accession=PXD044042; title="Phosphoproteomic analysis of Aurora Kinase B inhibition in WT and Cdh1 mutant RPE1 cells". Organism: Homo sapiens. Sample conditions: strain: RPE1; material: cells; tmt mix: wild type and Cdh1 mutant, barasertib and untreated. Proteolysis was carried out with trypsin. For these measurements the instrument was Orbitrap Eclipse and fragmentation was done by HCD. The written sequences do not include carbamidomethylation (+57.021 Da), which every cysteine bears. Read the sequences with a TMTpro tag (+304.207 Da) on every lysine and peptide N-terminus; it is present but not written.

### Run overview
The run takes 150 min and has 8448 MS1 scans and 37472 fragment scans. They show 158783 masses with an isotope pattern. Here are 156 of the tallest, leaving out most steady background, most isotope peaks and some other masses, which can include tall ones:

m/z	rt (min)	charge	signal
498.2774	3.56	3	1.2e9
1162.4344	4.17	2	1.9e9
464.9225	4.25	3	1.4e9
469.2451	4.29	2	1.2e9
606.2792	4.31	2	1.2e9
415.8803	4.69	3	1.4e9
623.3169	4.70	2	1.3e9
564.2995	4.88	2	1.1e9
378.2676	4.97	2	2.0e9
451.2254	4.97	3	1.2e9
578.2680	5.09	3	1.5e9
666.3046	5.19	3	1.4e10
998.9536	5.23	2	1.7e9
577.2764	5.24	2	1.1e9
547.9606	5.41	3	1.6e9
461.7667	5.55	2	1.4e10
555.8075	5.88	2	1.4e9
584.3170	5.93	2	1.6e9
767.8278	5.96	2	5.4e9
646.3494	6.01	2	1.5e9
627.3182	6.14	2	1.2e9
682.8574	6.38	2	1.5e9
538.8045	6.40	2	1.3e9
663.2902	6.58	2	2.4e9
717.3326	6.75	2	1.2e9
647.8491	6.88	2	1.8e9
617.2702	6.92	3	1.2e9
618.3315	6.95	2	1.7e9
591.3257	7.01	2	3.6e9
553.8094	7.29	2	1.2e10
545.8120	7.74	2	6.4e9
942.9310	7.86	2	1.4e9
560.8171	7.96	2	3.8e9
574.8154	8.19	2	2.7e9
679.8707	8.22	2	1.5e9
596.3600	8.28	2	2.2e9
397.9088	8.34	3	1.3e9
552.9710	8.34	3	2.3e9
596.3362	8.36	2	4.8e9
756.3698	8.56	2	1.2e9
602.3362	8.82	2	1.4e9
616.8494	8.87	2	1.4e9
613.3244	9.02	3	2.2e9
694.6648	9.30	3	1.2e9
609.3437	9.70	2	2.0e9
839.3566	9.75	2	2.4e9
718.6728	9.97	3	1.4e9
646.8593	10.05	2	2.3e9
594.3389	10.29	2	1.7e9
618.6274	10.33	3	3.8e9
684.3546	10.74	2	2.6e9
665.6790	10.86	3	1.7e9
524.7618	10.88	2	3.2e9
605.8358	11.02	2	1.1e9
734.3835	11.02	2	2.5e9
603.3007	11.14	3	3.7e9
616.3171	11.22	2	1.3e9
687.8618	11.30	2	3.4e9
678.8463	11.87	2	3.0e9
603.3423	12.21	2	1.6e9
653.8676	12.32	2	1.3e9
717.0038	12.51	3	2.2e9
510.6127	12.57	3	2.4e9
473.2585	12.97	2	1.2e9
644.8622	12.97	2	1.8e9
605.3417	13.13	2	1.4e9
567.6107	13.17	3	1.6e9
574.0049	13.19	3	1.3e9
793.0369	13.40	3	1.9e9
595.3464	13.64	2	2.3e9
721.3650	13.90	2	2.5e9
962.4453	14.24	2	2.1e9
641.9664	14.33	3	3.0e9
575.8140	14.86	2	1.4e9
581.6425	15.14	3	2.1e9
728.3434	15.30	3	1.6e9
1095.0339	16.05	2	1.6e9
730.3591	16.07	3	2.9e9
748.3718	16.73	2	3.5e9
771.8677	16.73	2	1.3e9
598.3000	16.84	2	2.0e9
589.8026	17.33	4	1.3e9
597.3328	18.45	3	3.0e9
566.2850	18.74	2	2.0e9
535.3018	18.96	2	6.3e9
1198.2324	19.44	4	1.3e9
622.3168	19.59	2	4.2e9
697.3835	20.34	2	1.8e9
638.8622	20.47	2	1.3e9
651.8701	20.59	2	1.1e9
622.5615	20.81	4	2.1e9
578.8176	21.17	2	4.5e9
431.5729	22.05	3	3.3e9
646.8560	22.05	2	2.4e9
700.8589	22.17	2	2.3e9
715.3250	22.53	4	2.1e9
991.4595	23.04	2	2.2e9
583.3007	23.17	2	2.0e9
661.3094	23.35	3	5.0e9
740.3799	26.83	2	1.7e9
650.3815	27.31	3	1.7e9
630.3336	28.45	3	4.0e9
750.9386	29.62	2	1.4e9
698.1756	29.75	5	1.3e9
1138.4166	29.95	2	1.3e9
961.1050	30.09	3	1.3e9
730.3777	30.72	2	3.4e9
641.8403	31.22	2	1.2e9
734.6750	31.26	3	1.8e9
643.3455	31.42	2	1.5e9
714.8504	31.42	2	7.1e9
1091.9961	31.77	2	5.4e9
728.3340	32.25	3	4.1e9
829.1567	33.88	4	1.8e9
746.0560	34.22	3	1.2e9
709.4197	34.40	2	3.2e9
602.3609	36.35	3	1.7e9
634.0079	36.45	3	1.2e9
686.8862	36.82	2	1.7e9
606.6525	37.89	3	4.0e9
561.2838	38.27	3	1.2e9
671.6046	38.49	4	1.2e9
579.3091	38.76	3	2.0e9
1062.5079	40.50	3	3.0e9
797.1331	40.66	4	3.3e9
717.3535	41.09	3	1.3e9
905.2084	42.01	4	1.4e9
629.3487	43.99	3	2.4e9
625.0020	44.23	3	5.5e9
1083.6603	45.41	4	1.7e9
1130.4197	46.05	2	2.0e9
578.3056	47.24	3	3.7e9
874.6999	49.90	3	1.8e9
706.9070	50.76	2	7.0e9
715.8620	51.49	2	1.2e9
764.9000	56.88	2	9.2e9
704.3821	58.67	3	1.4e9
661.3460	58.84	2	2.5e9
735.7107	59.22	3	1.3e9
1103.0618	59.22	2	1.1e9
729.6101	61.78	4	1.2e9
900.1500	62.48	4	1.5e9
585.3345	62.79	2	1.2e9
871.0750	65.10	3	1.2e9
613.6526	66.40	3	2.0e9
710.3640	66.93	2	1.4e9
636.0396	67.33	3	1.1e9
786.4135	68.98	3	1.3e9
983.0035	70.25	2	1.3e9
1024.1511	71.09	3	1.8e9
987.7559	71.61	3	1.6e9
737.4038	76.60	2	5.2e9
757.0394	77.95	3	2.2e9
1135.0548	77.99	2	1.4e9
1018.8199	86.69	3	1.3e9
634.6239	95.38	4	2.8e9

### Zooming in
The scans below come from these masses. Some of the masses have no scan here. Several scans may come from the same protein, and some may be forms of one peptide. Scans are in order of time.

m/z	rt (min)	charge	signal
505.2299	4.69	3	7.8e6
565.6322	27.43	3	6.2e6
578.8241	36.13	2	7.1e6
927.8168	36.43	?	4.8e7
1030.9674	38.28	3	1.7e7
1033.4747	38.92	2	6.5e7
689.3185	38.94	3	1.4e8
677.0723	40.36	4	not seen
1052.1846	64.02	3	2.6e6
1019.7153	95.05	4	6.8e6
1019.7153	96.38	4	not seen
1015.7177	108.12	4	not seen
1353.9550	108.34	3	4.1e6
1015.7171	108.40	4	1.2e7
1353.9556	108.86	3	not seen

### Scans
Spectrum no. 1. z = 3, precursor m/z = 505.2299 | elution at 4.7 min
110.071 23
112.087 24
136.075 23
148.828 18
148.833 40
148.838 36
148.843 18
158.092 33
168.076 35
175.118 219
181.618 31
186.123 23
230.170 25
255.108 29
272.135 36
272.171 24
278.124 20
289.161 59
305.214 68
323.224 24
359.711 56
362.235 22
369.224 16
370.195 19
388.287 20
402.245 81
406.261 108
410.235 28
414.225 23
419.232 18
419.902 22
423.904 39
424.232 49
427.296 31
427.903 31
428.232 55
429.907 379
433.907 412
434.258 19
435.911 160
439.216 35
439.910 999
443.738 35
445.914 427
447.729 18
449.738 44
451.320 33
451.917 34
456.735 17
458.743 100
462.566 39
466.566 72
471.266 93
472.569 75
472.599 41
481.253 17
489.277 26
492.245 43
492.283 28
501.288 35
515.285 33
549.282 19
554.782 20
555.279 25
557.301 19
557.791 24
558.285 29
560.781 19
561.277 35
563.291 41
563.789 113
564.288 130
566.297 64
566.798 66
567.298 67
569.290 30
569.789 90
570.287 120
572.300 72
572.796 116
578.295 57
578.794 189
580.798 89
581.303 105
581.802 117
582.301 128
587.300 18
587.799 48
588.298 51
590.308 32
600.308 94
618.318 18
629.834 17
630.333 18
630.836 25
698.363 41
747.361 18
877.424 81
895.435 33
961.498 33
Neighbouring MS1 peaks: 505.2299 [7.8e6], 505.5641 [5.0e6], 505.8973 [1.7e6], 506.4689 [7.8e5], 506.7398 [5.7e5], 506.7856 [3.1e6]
Candidates:
  TS(ph)SRES(ph)LNR | 45%
  TSS(ph)RES(ph)LNR | 30%
  TS(ph)S(ph)RESLNR | 10%
  another sequence or form | 15%
The site of the modification is ambiguous.
Protein: Golgin subfamily A member 4 (GOLGA4, Q13439)
Explained peaks, taking the likeliest candidate: 175.118: y1; 289.161: y2; 402.245: y3; 406.261: b1; 158.092: y1-17; 272.135: y2-17; 471.266: y4-98; 600.308: y5-98; 359.711: b4-98^2+; 424.232: b5-98^2+; 472.569: p-98^3+; 112.087: imm R-17; 305.214: cleaved tag

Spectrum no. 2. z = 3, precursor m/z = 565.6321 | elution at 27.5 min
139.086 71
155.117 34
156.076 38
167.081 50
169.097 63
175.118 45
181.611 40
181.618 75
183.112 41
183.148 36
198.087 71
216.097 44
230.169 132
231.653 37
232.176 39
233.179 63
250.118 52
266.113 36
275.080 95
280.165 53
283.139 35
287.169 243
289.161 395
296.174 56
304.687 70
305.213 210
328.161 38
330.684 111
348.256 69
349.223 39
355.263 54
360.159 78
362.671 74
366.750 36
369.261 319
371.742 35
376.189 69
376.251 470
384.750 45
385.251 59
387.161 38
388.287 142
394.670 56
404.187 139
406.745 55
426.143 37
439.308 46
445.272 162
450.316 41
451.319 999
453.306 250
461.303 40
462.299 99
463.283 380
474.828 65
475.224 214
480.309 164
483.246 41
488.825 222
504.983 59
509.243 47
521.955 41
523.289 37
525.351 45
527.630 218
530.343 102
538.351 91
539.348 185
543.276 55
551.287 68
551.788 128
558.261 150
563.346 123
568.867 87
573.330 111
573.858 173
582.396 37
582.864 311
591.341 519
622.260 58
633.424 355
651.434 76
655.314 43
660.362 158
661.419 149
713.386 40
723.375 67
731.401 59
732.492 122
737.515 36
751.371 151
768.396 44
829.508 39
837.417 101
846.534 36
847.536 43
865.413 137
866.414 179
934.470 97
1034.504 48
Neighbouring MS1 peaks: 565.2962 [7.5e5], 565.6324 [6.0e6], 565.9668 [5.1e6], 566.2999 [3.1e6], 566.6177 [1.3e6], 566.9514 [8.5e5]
Candidates:
  ASQCNVS(ph)LK | 99%
Protein: CTD small phosphatase-like protein (CTDSPL, O15194)
Explained peaks: 451.319: y1; 731.401: y3; 376.251: b1; 463.283: b2; 591.341: b3; 751.371: b4; 865.413: b5; 633.424: y3-98; 713.386: y3-18; 732.492: y4-98; 366.750: y4-98^2+; 846.534: y5-98; 445.272: b2-18; 573.330: b3-18; 348.256: a1; 563.346: a3; 723.375: a4; 837.417: a5; 305.213: cleaved tag

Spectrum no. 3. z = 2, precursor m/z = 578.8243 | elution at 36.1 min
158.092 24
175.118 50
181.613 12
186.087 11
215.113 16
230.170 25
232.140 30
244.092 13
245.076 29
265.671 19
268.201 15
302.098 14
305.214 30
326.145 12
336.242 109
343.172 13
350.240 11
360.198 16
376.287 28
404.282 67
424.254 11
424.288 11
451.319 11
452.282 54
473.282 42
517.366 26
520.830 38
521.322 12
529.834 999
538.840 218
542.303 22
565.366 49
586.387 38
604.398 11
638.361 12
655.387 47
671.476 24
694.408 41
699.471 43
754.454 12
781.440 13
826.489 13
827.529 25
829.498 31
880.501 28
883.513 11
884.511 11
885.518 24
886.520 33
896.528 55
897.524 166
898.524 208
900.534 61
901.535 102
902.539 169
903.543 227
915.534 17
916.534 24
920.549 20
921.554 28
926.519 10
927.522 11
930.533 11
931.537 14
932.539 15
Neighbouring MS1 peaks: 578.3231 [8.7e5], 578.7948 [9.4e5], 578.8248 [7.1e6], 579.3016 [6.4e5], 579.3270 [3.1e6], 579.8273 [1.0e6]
Candidates:
  VLS(ph)LQGR | 99%
Protein: Ubiquitin carboxyl-terminal hydrolase MINDY-1 (MINDY1, Q8N5J2)
Explained peaks: 175.118: y1; 232.140: y2; 360.198: y3; 473.282: y4; 404.282: b1; 517.366: b2; 158.092: y1-17; 215.113: y2-17; 343.172: y3-17; 542.303: y5-98; 655.387: y6-98; 586.387: b3-98; 699.471: b4-98; 827.529: b5-98; 376.287: a1; 529.834: p-98^2+; 186.087: int. QG; 305.214: cleaved tag

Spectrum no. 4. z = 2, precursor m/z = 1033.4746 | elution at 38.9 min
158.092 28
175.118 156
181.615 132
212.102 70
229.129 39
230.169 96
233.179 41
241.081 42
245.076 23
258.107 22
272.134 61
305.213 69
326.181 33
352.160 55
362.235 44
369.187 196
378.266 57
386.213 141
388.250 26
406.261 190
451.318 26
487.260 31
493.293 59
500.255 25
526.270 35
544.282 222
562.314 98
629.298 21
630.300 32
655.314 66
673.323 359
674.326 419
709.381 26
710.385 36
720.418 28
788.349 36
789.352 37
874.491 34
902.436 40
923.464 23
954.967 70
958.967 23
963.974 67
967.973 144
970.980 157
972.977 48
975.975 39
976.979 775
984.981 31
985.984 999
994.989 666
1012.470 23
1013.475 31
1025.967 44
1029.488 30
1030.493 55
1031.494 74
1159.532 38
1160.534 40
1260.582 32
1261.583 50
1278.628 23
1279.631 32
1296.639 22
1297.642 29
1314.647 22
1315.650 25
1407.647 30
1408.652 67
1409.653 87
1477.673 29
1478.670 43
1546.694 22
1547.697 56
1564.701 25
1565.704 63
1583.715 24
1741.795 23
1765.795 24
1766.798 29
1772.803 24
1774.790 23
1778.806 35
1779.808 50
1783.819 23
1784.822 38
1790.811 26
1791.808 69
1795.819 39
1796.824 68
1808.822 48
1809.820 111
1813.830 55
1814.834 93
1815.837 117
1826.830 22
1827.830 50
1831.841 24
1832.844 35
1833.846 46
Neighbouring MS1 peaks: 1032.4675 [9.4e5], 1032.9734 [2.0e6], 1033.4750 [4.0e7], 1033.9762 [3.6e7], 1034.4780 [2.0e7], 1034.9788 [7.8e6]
Candidates:
  TSS(ph)FTEQLDEGTPNR | 85%
  TSSFT(ph)EQLDEGTPNR | 10%
The site of the modification is ambiguous.
Protein: Golgin subfamily A member 4 (GOLGA4, Q13439)
Explained peaks, taking the likeliest candidate: 175.118: y1; 386.213: y3; 487.260: y4; 544.282: y5; 673.323: y6; 788.349: y7; 1029.488: y9; 630.300: y11^2+; 406.261: b1; 493.293: b2; 158.092: y1-17; 272.134: y2-17; 369.187: y3-17; 526.270: y5-18; 655.314: y6-18; 1012.470: y9-17; 562.314: b3-98; 709.381: b4-98; 789.352: b4-18; 1260.582: b8-18; 378.266: a1; 305.213: cleaved tag

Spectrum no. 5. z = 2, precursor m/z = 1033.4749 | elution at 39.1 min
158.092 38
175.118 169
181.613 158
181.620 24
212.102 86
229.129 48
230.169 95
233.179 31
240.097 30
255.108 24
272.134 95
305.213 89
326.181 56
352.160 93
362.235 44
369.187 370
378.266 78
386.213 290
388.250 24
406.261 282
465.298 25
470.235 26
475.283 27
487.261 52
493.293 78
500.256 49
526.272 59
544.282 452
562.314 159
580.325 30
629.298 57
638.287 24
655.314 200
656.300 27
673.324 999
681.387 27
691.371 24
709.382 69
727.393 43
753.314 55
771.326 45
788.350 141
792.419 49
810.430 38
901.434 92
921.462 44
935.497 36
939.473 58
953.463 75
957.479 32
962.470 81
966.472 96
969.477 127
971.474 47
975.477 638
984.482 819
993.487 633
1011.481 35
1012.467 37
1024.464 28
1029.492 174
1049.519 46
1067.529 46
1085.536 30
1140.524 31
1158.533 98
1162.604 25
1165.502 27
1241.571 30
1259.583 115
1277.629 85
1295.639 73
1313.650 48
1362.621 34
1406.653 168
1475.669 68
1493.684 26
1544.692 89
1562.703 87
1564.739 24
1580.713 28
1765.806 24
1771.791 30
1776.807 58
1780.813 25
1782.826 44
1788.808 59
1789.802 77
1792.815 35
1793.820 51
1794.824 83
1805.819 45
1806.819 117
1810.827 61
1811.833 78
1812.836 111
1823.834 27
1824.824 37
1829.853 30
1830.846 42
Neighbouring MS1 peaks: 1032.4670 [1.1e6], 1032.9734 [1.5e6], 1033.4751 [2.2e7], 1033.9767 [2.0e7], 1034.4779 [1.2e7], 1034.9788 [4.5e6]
The same precursor as scan 4 and at about the same time. Shared peaks include that scan's b2, y1, y3, y4, y5, y6, y7 and y9.
Candidates:
  TSS(ph)FTEQLDEGTPNR | 70%
  TSSFT(ph)EQLDEGTPNR | 25%
The site of the modification is ambiguous.
Protein: Golgin subfamily A member 4 (GOLGA4, Q13439)
Explained peaks, taking the likeliest candidate: 175.118: y1; 386.213: y3; 487.261: y4; 544.282: y5; 673.324: y6; 788.350: y7; 901.434: y8; 1029.492: y9; 1158.533: y10; 1259.583: y11; 1406.653: y12; 406.261: b1; 493.293: b2; 1165.502: b7; 158.092: y1-17; 272.134: y2-17; 369.187: y3-17; 470.235: y4-17; 526.272: y5-18; 655.314: y6-18; 656.300: y6-17; 771.326: y7-17; 1011.481: y9-18; 1012.467: y9-17; 1140.524: y10-18; 1241.571: y11-18; 1475.669: y13-98; 1562.703: y14-98; 475.283: b2-18; 562.314: b3-98; 709.382: b4-98; 810.430: b5-98; 939.473: b6-98; 1067.529: b7-98; 1295.639: b9-98; 378.266: a1; 465.298: a2; 984.482: p-98^2+; 1024.464: p-18^2+; 212.102: int. PN; 305.213: cleaved tag

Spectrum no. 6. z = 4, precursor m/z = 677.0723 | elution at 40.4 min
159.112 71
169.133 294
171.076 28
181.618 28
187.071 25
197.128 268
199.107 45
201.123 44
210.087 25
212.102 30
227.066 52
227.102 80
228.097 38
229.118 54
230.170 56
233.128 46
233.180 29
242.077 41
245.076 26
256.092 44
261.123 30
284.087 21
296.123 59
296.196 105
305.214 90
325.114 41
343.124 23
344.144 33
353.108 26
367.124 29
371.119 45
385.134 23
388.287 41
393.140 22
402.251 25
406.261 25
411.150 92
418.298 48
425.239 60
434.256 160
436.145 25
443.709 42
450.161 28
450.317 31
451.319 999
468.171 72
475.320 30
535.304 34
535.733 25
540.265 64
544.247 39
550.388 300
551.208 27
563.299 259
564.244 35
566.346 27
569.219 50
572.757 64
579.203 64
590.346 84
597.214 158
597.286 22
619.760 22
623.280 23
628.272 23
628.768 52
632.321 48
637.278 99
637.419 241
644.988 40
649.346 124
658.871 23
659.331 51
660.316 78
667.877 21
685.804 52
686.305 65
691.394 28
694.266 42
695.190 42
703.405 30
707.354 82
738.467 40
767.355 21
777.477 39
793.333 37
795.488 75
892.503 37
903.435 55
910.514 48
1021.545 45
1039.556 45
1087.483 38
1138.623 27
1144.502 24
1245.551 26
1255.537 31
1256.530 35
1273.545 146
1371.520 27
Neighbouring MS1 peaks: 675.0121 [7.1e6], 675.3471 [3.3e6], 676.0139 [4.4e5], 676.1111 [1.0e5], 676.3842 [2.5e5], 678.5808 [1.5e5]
Candidates:
  EENPES(ph)DGEPVVEDGTSVK | 99%
Protein: Golgin subfamily A member 4 (GOLGA4, Q13439)
Explained peaks: 451.319: y1; 550.388: y2; 637.419: y3; 738.467: y4; 795.488: y5; 910.514: y6; 1039.556: y7; 1138.623: y8; 667.877: y10^2+; 434.256: b1; 563.299: b2; 903.435: b5; 1371.520: b9; 777.477: y5-18; 892.503: y6-18; 1021.545: y7-18; 658.871: y10-18^2+; 659.331: b3-18; 660.316: b3-17; 1087.483: b7-98; 1144.502: b8-98; 1273.545: b9-98; 406.261: a1; 535.304: a2; 649.346: a3; 169.133: int. PV-28; 187.071: int. GE; 197.128: int. PV; 199.107: int. PE-28; 201.123: int. VE-28; 212.102: int. NP; 227.066: int. ED-18; 227.102: int. PE; 229.118: int. VE; 245.076: int. ED; 296.196: int. PVV; 344.144: int. VED; 425.239: int. EPVV; 540.265: int. PVVED; 597.286: int. PVVEDG; 695.190: int. PES(ph)DGE; 305.214: cleaved tag

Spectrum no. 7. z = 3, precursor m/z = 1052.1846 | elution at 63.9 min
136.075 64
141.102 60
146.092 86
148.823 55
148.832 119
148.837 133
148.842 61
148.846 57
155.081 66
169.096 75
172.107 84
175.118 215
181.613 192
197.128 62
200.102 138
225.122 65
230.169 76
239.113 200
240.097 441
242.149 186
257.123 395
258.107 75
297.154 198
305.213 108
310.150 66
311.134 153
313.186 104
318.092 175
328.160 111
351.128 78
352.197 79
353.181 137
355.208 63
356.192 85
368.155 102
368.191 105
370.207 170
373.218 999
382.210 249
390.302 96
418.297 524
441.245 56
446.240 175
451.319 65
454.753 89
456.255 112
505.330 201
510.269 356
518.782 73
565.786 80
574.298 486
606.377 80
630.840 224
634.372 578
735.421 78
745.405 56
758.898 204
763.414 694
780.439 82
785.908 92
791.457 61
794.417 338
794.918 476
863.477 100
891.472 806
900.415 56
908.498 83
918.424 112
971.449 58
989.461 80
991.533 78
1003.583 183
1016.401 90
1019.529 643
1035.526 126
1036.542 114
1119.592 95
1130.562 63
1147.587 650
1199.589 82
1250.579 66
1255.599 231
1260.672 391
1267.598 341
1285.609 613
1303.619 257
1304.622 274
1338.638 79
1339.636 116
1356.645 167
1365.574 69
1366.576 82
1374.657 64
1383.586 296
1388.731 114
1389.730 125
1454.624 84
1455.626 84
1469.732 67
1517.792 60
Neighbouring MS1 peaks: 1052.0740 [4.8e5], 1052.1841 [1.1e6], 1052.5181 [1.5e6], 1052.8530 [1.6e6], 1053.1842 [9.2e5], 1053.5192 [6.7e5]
Candidates:
  ISEEQQQLQQALAPAQASSNSST(ph)PTR | 75%
  ISEEQQQLQQALAPAQASSNS(ph)STPTR | 5%
  ISEEQQQLQQALAPAQAS(ph)SNSSTPTR | 5%
  ISEEQQQLQQALAPAQASS(ph)NSSTPTR | 5%
The site of the modification is ambiguous.
Protein: Golgin subfamily A member 4 (GOLGA4, Q13439)
Explained peaks, taking the likeliest candidate: 175.118: y1; 373.218: y3; 1016.401: y9; 1383.586: y13; 1454.624: y14; 418.297: b1; 505.330: b2; 634.372: b3; 763.414: b4; 891.472: b5; 1019.529: b6; 1147.587: b7; 1260.672: b8; 1388.731: b9; 355.208: y3-18; 356.192: y3-17; 456.255: y4-98; 918.424: y9-98; 989.461: y10-98; 1285.609: y13-98; 1365.574: y13-18; 1356.645: y14-98; 1469.732: y15-98; 745.405: b4-18; 1130.562: b7-17; 390.302: a1; 606.377: a3; 735.421: a4; 863.477: a5; 991.533: a6; 1119.592: a7; 141.102: int. AP-28; 169.096: int. AP; 172.107: int. QA-28; 200.102: int. QA; 240.097: int. EQ-18; 242.149: int. QL; 257.123: int. QQ; 258.107: int. EQ; 297.154: int. PAQ; 313.186: int. QAL; 328.160: int. QQA; 368.191: int. APAQ; 370.207: int. QQL; 441.245: int. LQQA; 305.213: cleaved tag; 1366.576: y13-18 isotope; 1389.730: b9 isotope; 1455.626: y14 isotope

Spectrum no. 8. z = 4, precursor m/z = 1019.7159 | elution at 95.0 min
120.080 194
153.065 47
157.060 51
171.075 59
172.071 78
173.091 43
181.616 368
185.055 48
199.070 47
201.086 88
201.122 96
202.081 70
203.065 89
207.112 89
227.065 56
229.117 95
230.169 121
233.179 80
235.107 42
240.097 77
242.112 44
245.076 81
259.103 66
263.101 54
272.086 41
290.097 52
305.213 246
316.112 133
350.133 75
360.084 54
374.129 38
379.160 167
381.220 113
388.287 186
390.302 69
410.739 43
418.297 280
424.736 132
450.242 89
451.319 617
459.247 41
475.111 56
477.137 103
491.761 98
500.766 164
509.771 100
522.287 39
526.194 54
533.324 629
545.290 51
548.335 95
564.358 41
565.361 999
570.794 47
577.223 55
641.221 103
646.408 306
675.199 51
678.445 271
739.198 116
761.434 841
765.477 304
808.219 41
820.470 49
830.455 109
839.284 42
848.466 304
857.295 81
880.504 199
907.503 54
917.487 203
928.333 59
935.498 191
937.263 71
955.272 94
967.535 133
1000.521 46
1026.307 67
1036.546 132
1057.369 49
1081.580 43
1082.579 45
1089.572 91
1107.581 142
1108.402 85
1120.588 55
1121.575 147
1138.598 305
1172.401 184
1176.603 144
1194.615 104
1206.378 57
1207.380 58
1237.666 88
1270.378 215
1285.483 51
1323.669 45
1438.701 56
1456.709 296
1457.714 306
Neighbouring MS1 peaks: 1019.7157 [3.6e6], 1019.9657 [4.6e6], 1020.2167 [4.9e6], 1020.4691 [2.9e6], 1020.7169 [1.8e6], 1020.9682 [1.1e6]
Candidates:
  LDLDSSTASFDPPSDM(ox)DS(ph)EAEDLVGNSDSLNK | 50%
  LDLDSSTASFDPPS(ph)DM(ox)DSEAEDLVGNSDSLNK | 50%
The site of the modification is ambiguous.
Protein: Golgin subfamily A member 4 (GOLGA4, Q13439)
Explained peaks, taking the likeliest candidate: 451.319: y1; 565.361: y2; 678.445: y3; 765.477: y4; 880.504: y5; 967.535: y6; 1081.580: y7; 1138.598: y8; 1237.666: y9; 418.297: b1; 533.324: b2; 646.408: b3; 761.434: b4; 848.466: b5; 935.498: b6; 1036.546: b7; 1107.581: b8; 1194.615: b9; 1456.709: b11; 548.335: y2-17; 1120.588: y8-18; 1121.575: y8-17; 830.455: b5-18; 917.487: b6-18; 1089.572: b8-18; 1176.603: b9-18; 1323.669: b10-18; 1438.701: b11-18; 390.302: a1; 820.470: a5; 907.503: a6; 172.071: int. GN; 173.091: int. TA; 185.055: int. DS-18; 201.086: int. EA; 201.122: int. SL; 202.081: int. NS; 203.065: int. DS; 207.112: int. SF-28; 227.065: int. ED-18; 229.117: int. DL; 235.107: int. SF; 245.076: int. ED; 259.103: int. GNS; 263.101: int. FD; 272.086: int. DSS-18; 290.097: int. DSS; 316.112: int. AED; 350.133: int. SFD; 374.129: int. GNSD; 120.080: imm F; 305.213: cleaved tag; 1082.579: y7 isotope; 1457.714: b11 isotope

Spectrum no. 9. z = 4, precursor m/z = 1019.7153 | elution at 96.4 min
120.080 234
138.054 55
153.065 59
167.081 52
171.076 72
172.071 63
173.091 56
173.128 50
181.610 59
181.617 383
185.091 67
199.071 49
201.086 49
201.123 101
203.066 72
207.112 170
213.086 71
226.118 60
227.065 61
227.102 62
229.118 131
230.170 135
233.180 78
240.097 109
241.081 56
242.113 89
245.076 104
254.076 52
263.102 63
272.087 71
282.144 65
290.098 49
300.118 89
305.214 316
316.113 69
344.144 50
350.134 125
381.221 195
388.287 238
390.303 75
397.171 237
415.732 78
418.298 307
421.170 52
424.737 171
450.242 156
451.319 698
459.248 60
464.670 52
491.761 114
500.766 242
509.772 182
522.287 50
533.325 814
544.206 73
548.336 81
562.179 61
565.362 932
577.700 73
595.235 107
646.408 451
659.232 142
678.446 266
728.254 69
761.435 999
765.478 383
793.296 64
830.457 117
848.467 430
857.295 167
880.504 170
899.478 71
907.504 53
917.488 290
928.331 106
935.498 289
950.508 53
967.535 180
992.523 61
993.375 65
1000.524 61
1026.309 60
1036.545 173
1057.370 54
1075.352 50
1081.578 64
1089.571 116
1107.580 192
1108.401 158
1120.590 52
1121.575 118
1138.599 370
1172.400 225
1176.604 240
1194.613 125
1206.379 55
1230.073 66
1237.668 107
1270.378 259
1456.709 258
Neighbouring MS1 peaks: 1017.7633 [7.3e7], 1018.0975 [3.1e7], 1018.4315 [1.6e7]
Candidates:
  LDLDSSTASFDPPS(ph)DM(ox)DSEAEDLVGNSDSLNK | 50%
  LDLDSSTASFDPPSDM(ox)DS(ph)EAEDLVGNSDSLNK | 50%
The site of the modification is ambiguous.
Protein: Golgin subfamily A member 4 (GOLGA4, Q13439)
Explained peaks, taking the likeliest candidate: 451.319: y1; 565.362: y2; 678.446: y3; 765.478: y4; 880.504: y5; 967.535: y6; 1081.578: y7; 1138.599: y8; 1237.668: y9; 418.298: b1; 533.325: b2; 646.408: b3; 761.435: b4; 848.467: b5; 935.498: b6; 1036.545: b7; 1107.580: b8; 1194.613: b9; 1456.709: b11; 548.336: y2-17; 950.508: y6-17; 1120.590: y8-18; 1121.575: y8-17; 830.457: b5-18; 917.488: b6-18; 1089.571: b8-18; 1176.604: b9-18; 390.303: a1; 907.504: a6; 172.071: int. GN; 173.091: int. TA; 173.128: int. SL-28; 185.091: int. DP-28; 201.086: int. EA; 201.123: int. SL; 203.066: int. DS; 213.086: int. DP; 227.065: int. ED-18; 229.118: int. DL; 245.076: int. ED; 263.102: int. FD; 272.087: int. DSS-18; 290.098: int. DSS; 316.113: int. AED; 344.144: int. DLD; 350.134: int. SFD; 421.170: int. ASFD; 120.080: imm F; 305.214: cleaved tag

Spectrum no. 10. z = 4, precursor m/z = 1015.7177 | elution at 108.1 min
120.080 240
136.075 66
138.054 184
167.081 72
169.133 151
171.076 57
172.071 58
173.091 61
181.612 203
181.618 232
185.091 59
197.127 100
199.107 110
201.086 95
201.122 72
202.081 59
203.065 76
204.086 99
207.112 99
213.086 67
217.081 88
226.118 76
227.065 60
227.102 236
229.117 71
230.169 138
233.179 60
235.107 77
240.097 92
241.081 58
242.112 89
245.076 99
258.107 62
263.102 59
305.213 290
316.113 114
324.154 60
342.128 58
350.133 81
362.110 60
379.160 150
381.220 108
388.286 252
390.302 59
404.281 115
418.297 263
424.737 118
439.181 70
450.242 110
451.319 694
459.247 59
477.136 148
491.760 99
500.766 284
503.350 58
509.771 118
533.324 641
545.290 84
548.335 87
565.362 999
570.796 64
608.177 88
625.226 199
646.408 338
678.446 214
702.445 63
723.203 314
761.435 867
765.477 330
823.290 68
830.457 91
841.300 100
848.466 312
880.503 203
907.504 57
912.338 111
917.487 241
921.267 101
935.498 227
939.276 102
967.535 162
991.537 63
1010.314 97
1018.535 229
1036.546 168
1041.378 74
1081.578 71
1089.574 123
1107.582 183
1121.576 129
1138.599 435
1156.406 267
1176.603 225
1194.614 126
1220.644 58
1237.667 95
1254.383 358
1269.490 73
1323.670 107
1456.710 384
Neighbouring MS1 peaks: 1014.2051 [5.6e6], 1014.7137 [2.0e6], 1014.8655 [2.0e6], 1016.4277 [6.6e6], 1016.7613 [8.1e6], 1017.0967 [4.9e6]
Candidates:
  LDLDSSTASFDPPSDMDS(ph)EAEDLVGNSDSLNK | 50%
  LDLDSSTASFDPPS(ph)DMDSEAEDLVGNSDSLNK | 50%
The site of the modification is ambiguous.
Protein: Golgin subfamily A member 4 (GOLGA4, Q13439)
Explained peaks, taking the likeliest candidate: 451.319: y1; 565.362: y2; 678.446: y3; 765.477: y4; 880.503: y5; 967.535: y6; 1081.578: y7; 1138.599: y8; 1237.667: y9; 418.297: b1; 533.324: b2; 646.408: b3; 761.435: b4; 848.466: b5; 935.498: b6; 1036.546: b7; 1107.582: b8; 1194.614: b9; 1456.710: b11; 548.335: y2-17; 1121.576: y8-17; 1220.644: y9-17; 830.457: b5-18; 917.487: b6-18; 1018.535: b7-18; 1089.574: b8-18; 1176.603: b9-18; 1323.670: b10-18; 390.302: a1; 907.504: a6; 167.081: int. PS-18; 172.071: int. GN; 173.091: int. TA; 185.091: int. PS; 201.086: int. EA; 201.122: int. SL; 202.081: int. NS; 203.065: int. DS; 207.112: int. SF-28; 213.086: int. DP; 217.081: int. ED-28; 227.065: int. ED-18; 229.117: int. DL; 235.107: int. SF; 245.076: int. ED; 263.102: int. FD; 316.113: int. AED; 350.133: int. SFD; 120.080: imm F; 305.213: cleaved tag

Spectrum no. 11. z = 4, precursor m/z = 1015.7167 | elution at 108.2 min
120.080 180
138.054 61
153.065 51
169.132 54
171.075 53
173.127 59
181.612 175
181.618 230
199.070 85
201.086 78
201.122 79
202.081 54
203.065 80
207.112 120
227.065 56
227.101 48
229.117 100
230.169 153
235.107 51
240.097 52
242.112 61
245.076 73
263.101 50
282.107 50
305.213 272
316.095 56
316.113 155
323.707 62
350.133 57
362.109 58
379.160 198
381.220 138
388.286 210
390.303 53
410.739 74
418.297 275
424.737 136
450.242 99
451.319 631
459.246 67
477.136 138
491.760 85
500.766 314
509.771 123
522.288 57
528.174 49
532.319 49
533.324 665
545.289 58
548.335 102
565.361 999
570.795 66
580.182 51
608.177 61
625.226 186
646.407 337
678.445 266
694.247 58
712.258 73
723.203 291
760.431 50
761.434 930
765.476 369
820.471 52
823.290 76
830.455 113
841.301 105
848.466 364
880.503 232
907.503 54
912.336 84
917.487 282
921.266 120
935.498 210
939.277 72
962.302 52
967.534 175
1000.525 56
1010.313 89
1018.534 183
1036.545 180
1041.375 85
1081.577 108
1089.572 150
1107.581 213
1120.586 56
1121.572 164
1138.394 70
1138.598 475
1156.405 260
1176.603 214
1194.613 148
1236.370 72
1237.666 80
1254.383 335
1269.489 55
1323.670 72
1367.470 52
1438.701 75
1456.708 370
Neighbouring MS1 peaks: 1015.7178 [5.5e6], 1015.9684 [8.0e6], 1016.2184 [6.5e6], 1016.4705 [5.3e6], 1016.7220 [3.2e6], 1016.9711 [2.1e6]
Candidates:
  LDLDSSTASFDPPSDMDS(ph)EAEDLVGNSDSLNK | 50%
  LDLDSSTASFDPPS(ph)DMDSEAEDLVGNSDSLNK | 50%
The site of the modification is ambiguous.
Protein: Golgin subfamily A member 4 (GOLGA4, Q13439)
Explained peaks, taking the likeliest candidate: 451.319: y1; 565.361: y2; 678.445: y3; 765.476: y4; 880.503: y5; 967.534: y6; 1081.577: y7; 1138.598: y8; 1237.666: y9; 418.297: b1; 533.324: b2; 646.407: b3; 761.434: b4; 848.466: b5; 935.498: b6; 1036.545: b7; 1107.581: b8; 1194.613: b9; 1456.708: b11; 548.335: y2-17; 1120.586: y8-18; 1121.572: y8-17; 830.455: b5-18; 917.487: b6-18; 1018.534: b7-18; 1089.572: b8-18; 1176.603: b9-18; 1323.670: b10-18; 1438.701: b11-18; 390.303: a1; 820.471: a5; 907.503: a6; 173.127: int. SL-28; 201.086: int. EA; 201.122: int. SL; 202.081: int. NS; 203.065: int. DS; 207.112: int. SF-28; 227.065: int. ED-18; 229.117: int. DL; 235.107: int. SF; 245.076: int. ED; 263.101: int. FD; 316.113: int. AED; 350.133: int. SFD; 120.080: imm F; 305.213: cleaved tag

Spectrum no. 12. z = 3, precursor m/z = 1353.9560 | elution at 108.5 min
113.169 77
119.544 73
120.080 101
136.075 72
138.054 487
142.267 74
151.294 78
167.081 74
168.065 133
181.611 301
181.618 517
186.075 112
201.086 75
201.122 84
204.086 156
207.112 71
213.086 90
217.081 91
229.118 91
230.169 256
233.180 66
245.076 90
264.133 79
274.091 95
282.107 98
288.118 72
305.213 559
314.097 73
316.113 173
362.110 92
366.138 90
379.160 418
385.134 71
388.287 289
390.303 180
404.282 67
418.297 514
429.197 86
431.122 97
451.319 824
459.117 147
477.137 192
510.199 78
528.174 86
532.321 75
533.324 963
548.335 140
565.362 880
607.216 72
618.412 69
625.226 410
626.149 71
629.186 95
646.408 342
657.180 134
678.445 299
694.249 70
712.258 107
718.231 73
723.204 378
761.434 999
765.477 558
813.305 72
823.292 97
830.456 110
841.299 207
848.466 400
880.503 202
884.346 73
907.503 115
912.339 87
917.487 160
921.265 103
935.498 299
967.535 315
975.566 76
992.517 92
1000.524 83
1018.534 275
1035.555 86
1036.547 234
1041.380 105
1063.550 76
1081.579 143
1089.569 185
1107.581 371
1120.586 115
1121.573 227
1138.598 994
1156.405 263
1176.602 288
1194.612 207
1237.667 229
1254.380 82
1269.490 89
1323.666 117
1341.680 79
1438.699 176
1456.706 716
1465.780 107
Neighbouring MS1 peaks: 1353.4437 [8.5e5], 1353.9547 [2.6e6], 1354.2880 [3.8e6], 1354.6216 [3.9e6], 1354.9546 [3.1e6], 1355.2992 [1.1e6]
Candidates:
  LDLDSSTASFDPPSDMDS(ph)EAEDLVGNSDSLNK | 50%
  LDLDSSTASFDPPS(ph)DMDSEAEDLVGNSDSLNK | 50%
The site of the modification is ambiguous.
Protein: Golgin subfamily A member 4 (GOLGA4, Q13439)
Explained peaks, taking the likeliest candidate: 451.319: y1; 565.362: y2; 678.445: y3; 765.477: y4; 880.503: y5; 967.535: y6; 1081.579: y7; 1138.598: y8; 1237.667: y9; 1465.780: y11; 418.297: b1; 533.324: b2; 646.408: b3; 761.434: b4; 848.466: b5; 935.498: b6; 1036.547: b7; 1107.581: b8; 1194.612: b9; 1341.680: b10; 1456.706: b11; 548.335: y2-17; 1120.586: y8-18; 1121.573: y8-17; 830.456: b5-18; 917.487: b6-18; 1018.534: b7-18; 1089.569: b8-18; 1176.602: b9-18; 1323.666: b10-18; 1438.699: b11-18; 390.303: a1; 618.412: a3; 907.503: a6; 201.086: int. EA; 201.122: int. SL; 213.086: int. DP; 217.081: int. ED-28; 229.118: int. DL; 245.076: int. ED; 316.113: int. AED; 429.197: int. AEDL; 120.080: imm F; 305.213: cleaved tag

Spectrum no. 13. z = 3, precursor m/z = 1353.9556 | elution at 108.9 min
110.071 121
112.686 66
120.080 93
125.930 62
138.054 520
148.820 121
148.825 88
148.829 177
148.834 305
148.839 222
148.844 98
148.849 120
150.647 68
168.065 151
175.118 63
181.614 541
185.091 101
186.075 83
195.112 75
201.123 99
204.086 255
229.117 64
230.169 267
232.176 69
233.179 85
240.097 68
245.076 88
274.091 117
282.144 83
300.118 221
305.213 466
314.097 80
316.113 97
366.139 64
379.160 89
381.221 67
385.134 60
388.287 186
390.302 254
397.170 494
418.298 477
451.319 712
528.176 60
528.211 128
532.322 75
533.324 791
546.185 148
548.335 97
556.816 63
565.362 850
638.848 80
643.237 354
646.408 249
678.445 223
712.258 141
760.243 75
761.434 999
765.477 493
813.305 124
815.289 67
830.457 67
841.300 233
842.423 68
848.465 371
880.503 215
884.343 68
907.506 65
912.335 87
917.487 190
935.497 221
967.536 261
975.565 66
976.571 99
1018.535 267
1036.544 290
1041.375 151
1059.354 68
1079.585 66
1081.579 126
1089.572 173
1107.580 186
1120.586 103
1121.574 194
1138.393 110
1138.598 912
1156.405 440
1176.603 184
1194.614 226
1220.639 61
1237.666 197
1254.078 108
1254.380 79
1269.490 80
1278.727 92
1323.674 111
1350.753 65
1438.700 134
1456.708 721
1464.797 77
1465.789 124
Candidates:
  LDLDSSTASFDPPSDMDS(ph)EAEDLVGNSDSLNK | 50%
  LDLDSSTASFDPPS(ph)DMDSEAEDLVGNSDSLNK | 50%
The site of the modification is ambiguous.
Protein: Golgin subfamily A member 4 (GOLGA4, Q13439)
Explained peaks, taking the likeliest candidate: 451.319: y1; 565.362: y2; 678.445: y3; 765.477: y4; 880.503: y5; 967.536: y6; 1081.579: y7; 1138.598: y8; 1237.666: y9; 1350.753: y10; 1465.789: y11; 418.298: b1; 533.324: b2; 646.408: b3; 761.434: b4; 848.465: b5; 935.497: b6; 1036.544: b7; 1107.580: b8; 1194.614: b9; 1456.708: b11; 548.335: y2-17; 1120.586: y8-18; 1121.574: y8-17; 1220.639: y9-17; 830.457: b5-18; 917.487: b6-18; 1018.535: b7-18; 1089.572: b8-18; 1176.603: b9-18; 1323.674: b10-18; 1438.700: b11-18; 390.302: a1; 907.506: a6; 1079.585: a8; 185.091: int. PS; 195.112: int. PP; 201.123: int. SL; 229.117: int. DL; 245.076: int. ED; 282.144: int. PPS; 300.118: int. PSD; 316.113: int. AED; 397.170: int. DPPS; 528.211: int. PPSDM; 546.185: int. PSDMD; 643.237: int. PPSDMD; 120.080: imm F; 305.213: cleaved tag

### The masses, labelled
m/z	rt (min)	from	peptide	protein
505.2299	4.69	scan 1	TS(ph)SRES(ph)LNR (site uncertain)	GOLGA4
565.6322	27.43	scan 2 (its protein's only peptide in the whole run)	ASQCNVS(ph)LK	CTDSPL (rests on one peptide)
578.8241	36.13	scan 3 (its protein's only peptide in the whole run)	VLS(ph)LQGR	MINDY1 (rests on one peptide)
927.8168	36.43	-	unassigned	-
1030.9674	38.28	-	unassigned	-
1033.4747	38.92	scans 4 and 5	TSS(ph)FTEQLDEGTPNR (site uncertain)	GOLGA4
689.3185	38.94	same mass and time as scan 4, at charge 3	TSS(ph)FTEQLDEGTPNR (site uncertain)	GOLGA4
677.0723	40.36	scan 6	EENPES(ph)DGEPVVEDGTSVK	GOLGA4
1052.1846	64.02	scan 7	ISEEQQQLQQALAPAQASSNSST(ph)PTR (site uncertain)	GOLGA4
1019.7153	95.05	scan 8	LDLDSSTASFDPPSDM(ox)DS(ph)EAEDLVGNSDSLNK (site uncertain)	GOLGA4
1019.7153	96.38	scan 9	LDLDSSTASFDPPS(ph)DM(ox)DSEAEDLVGNSDSLNK (site uncertain)	GOLGA4
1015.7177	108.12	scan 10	LDLDSSTASFDPPSDMDS(ph)EAEDLVGNSDSLNK (site uncertain)	GOLGA4
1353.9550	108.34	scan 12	LDLDSSTASFDPPSDMDS(ph)EAEDLVGNSDSLNK (site uncertain)	GOLGA4
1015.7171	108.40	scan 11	LDLDSSTASFDPPSDMDS(ph)EAEDLVGNSDSLNK (site uncertain)	GOLGA4
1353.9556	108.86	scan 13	LDLDSSTASFDPPSDMDS(ph)EAEDLVGNSDSLNK (site uncertain)	GOLGA4

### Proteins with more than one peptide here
- Scans 1, 4, 5, 6, 7, 8, 9, 10, 11, 12 and 13: 5 peptides of Golgin subfamily A member 4 (GOLGA4, Q13439). These scans cover residues 9-34, 39-53, 96-136 and 261-279 of its 2230 residues.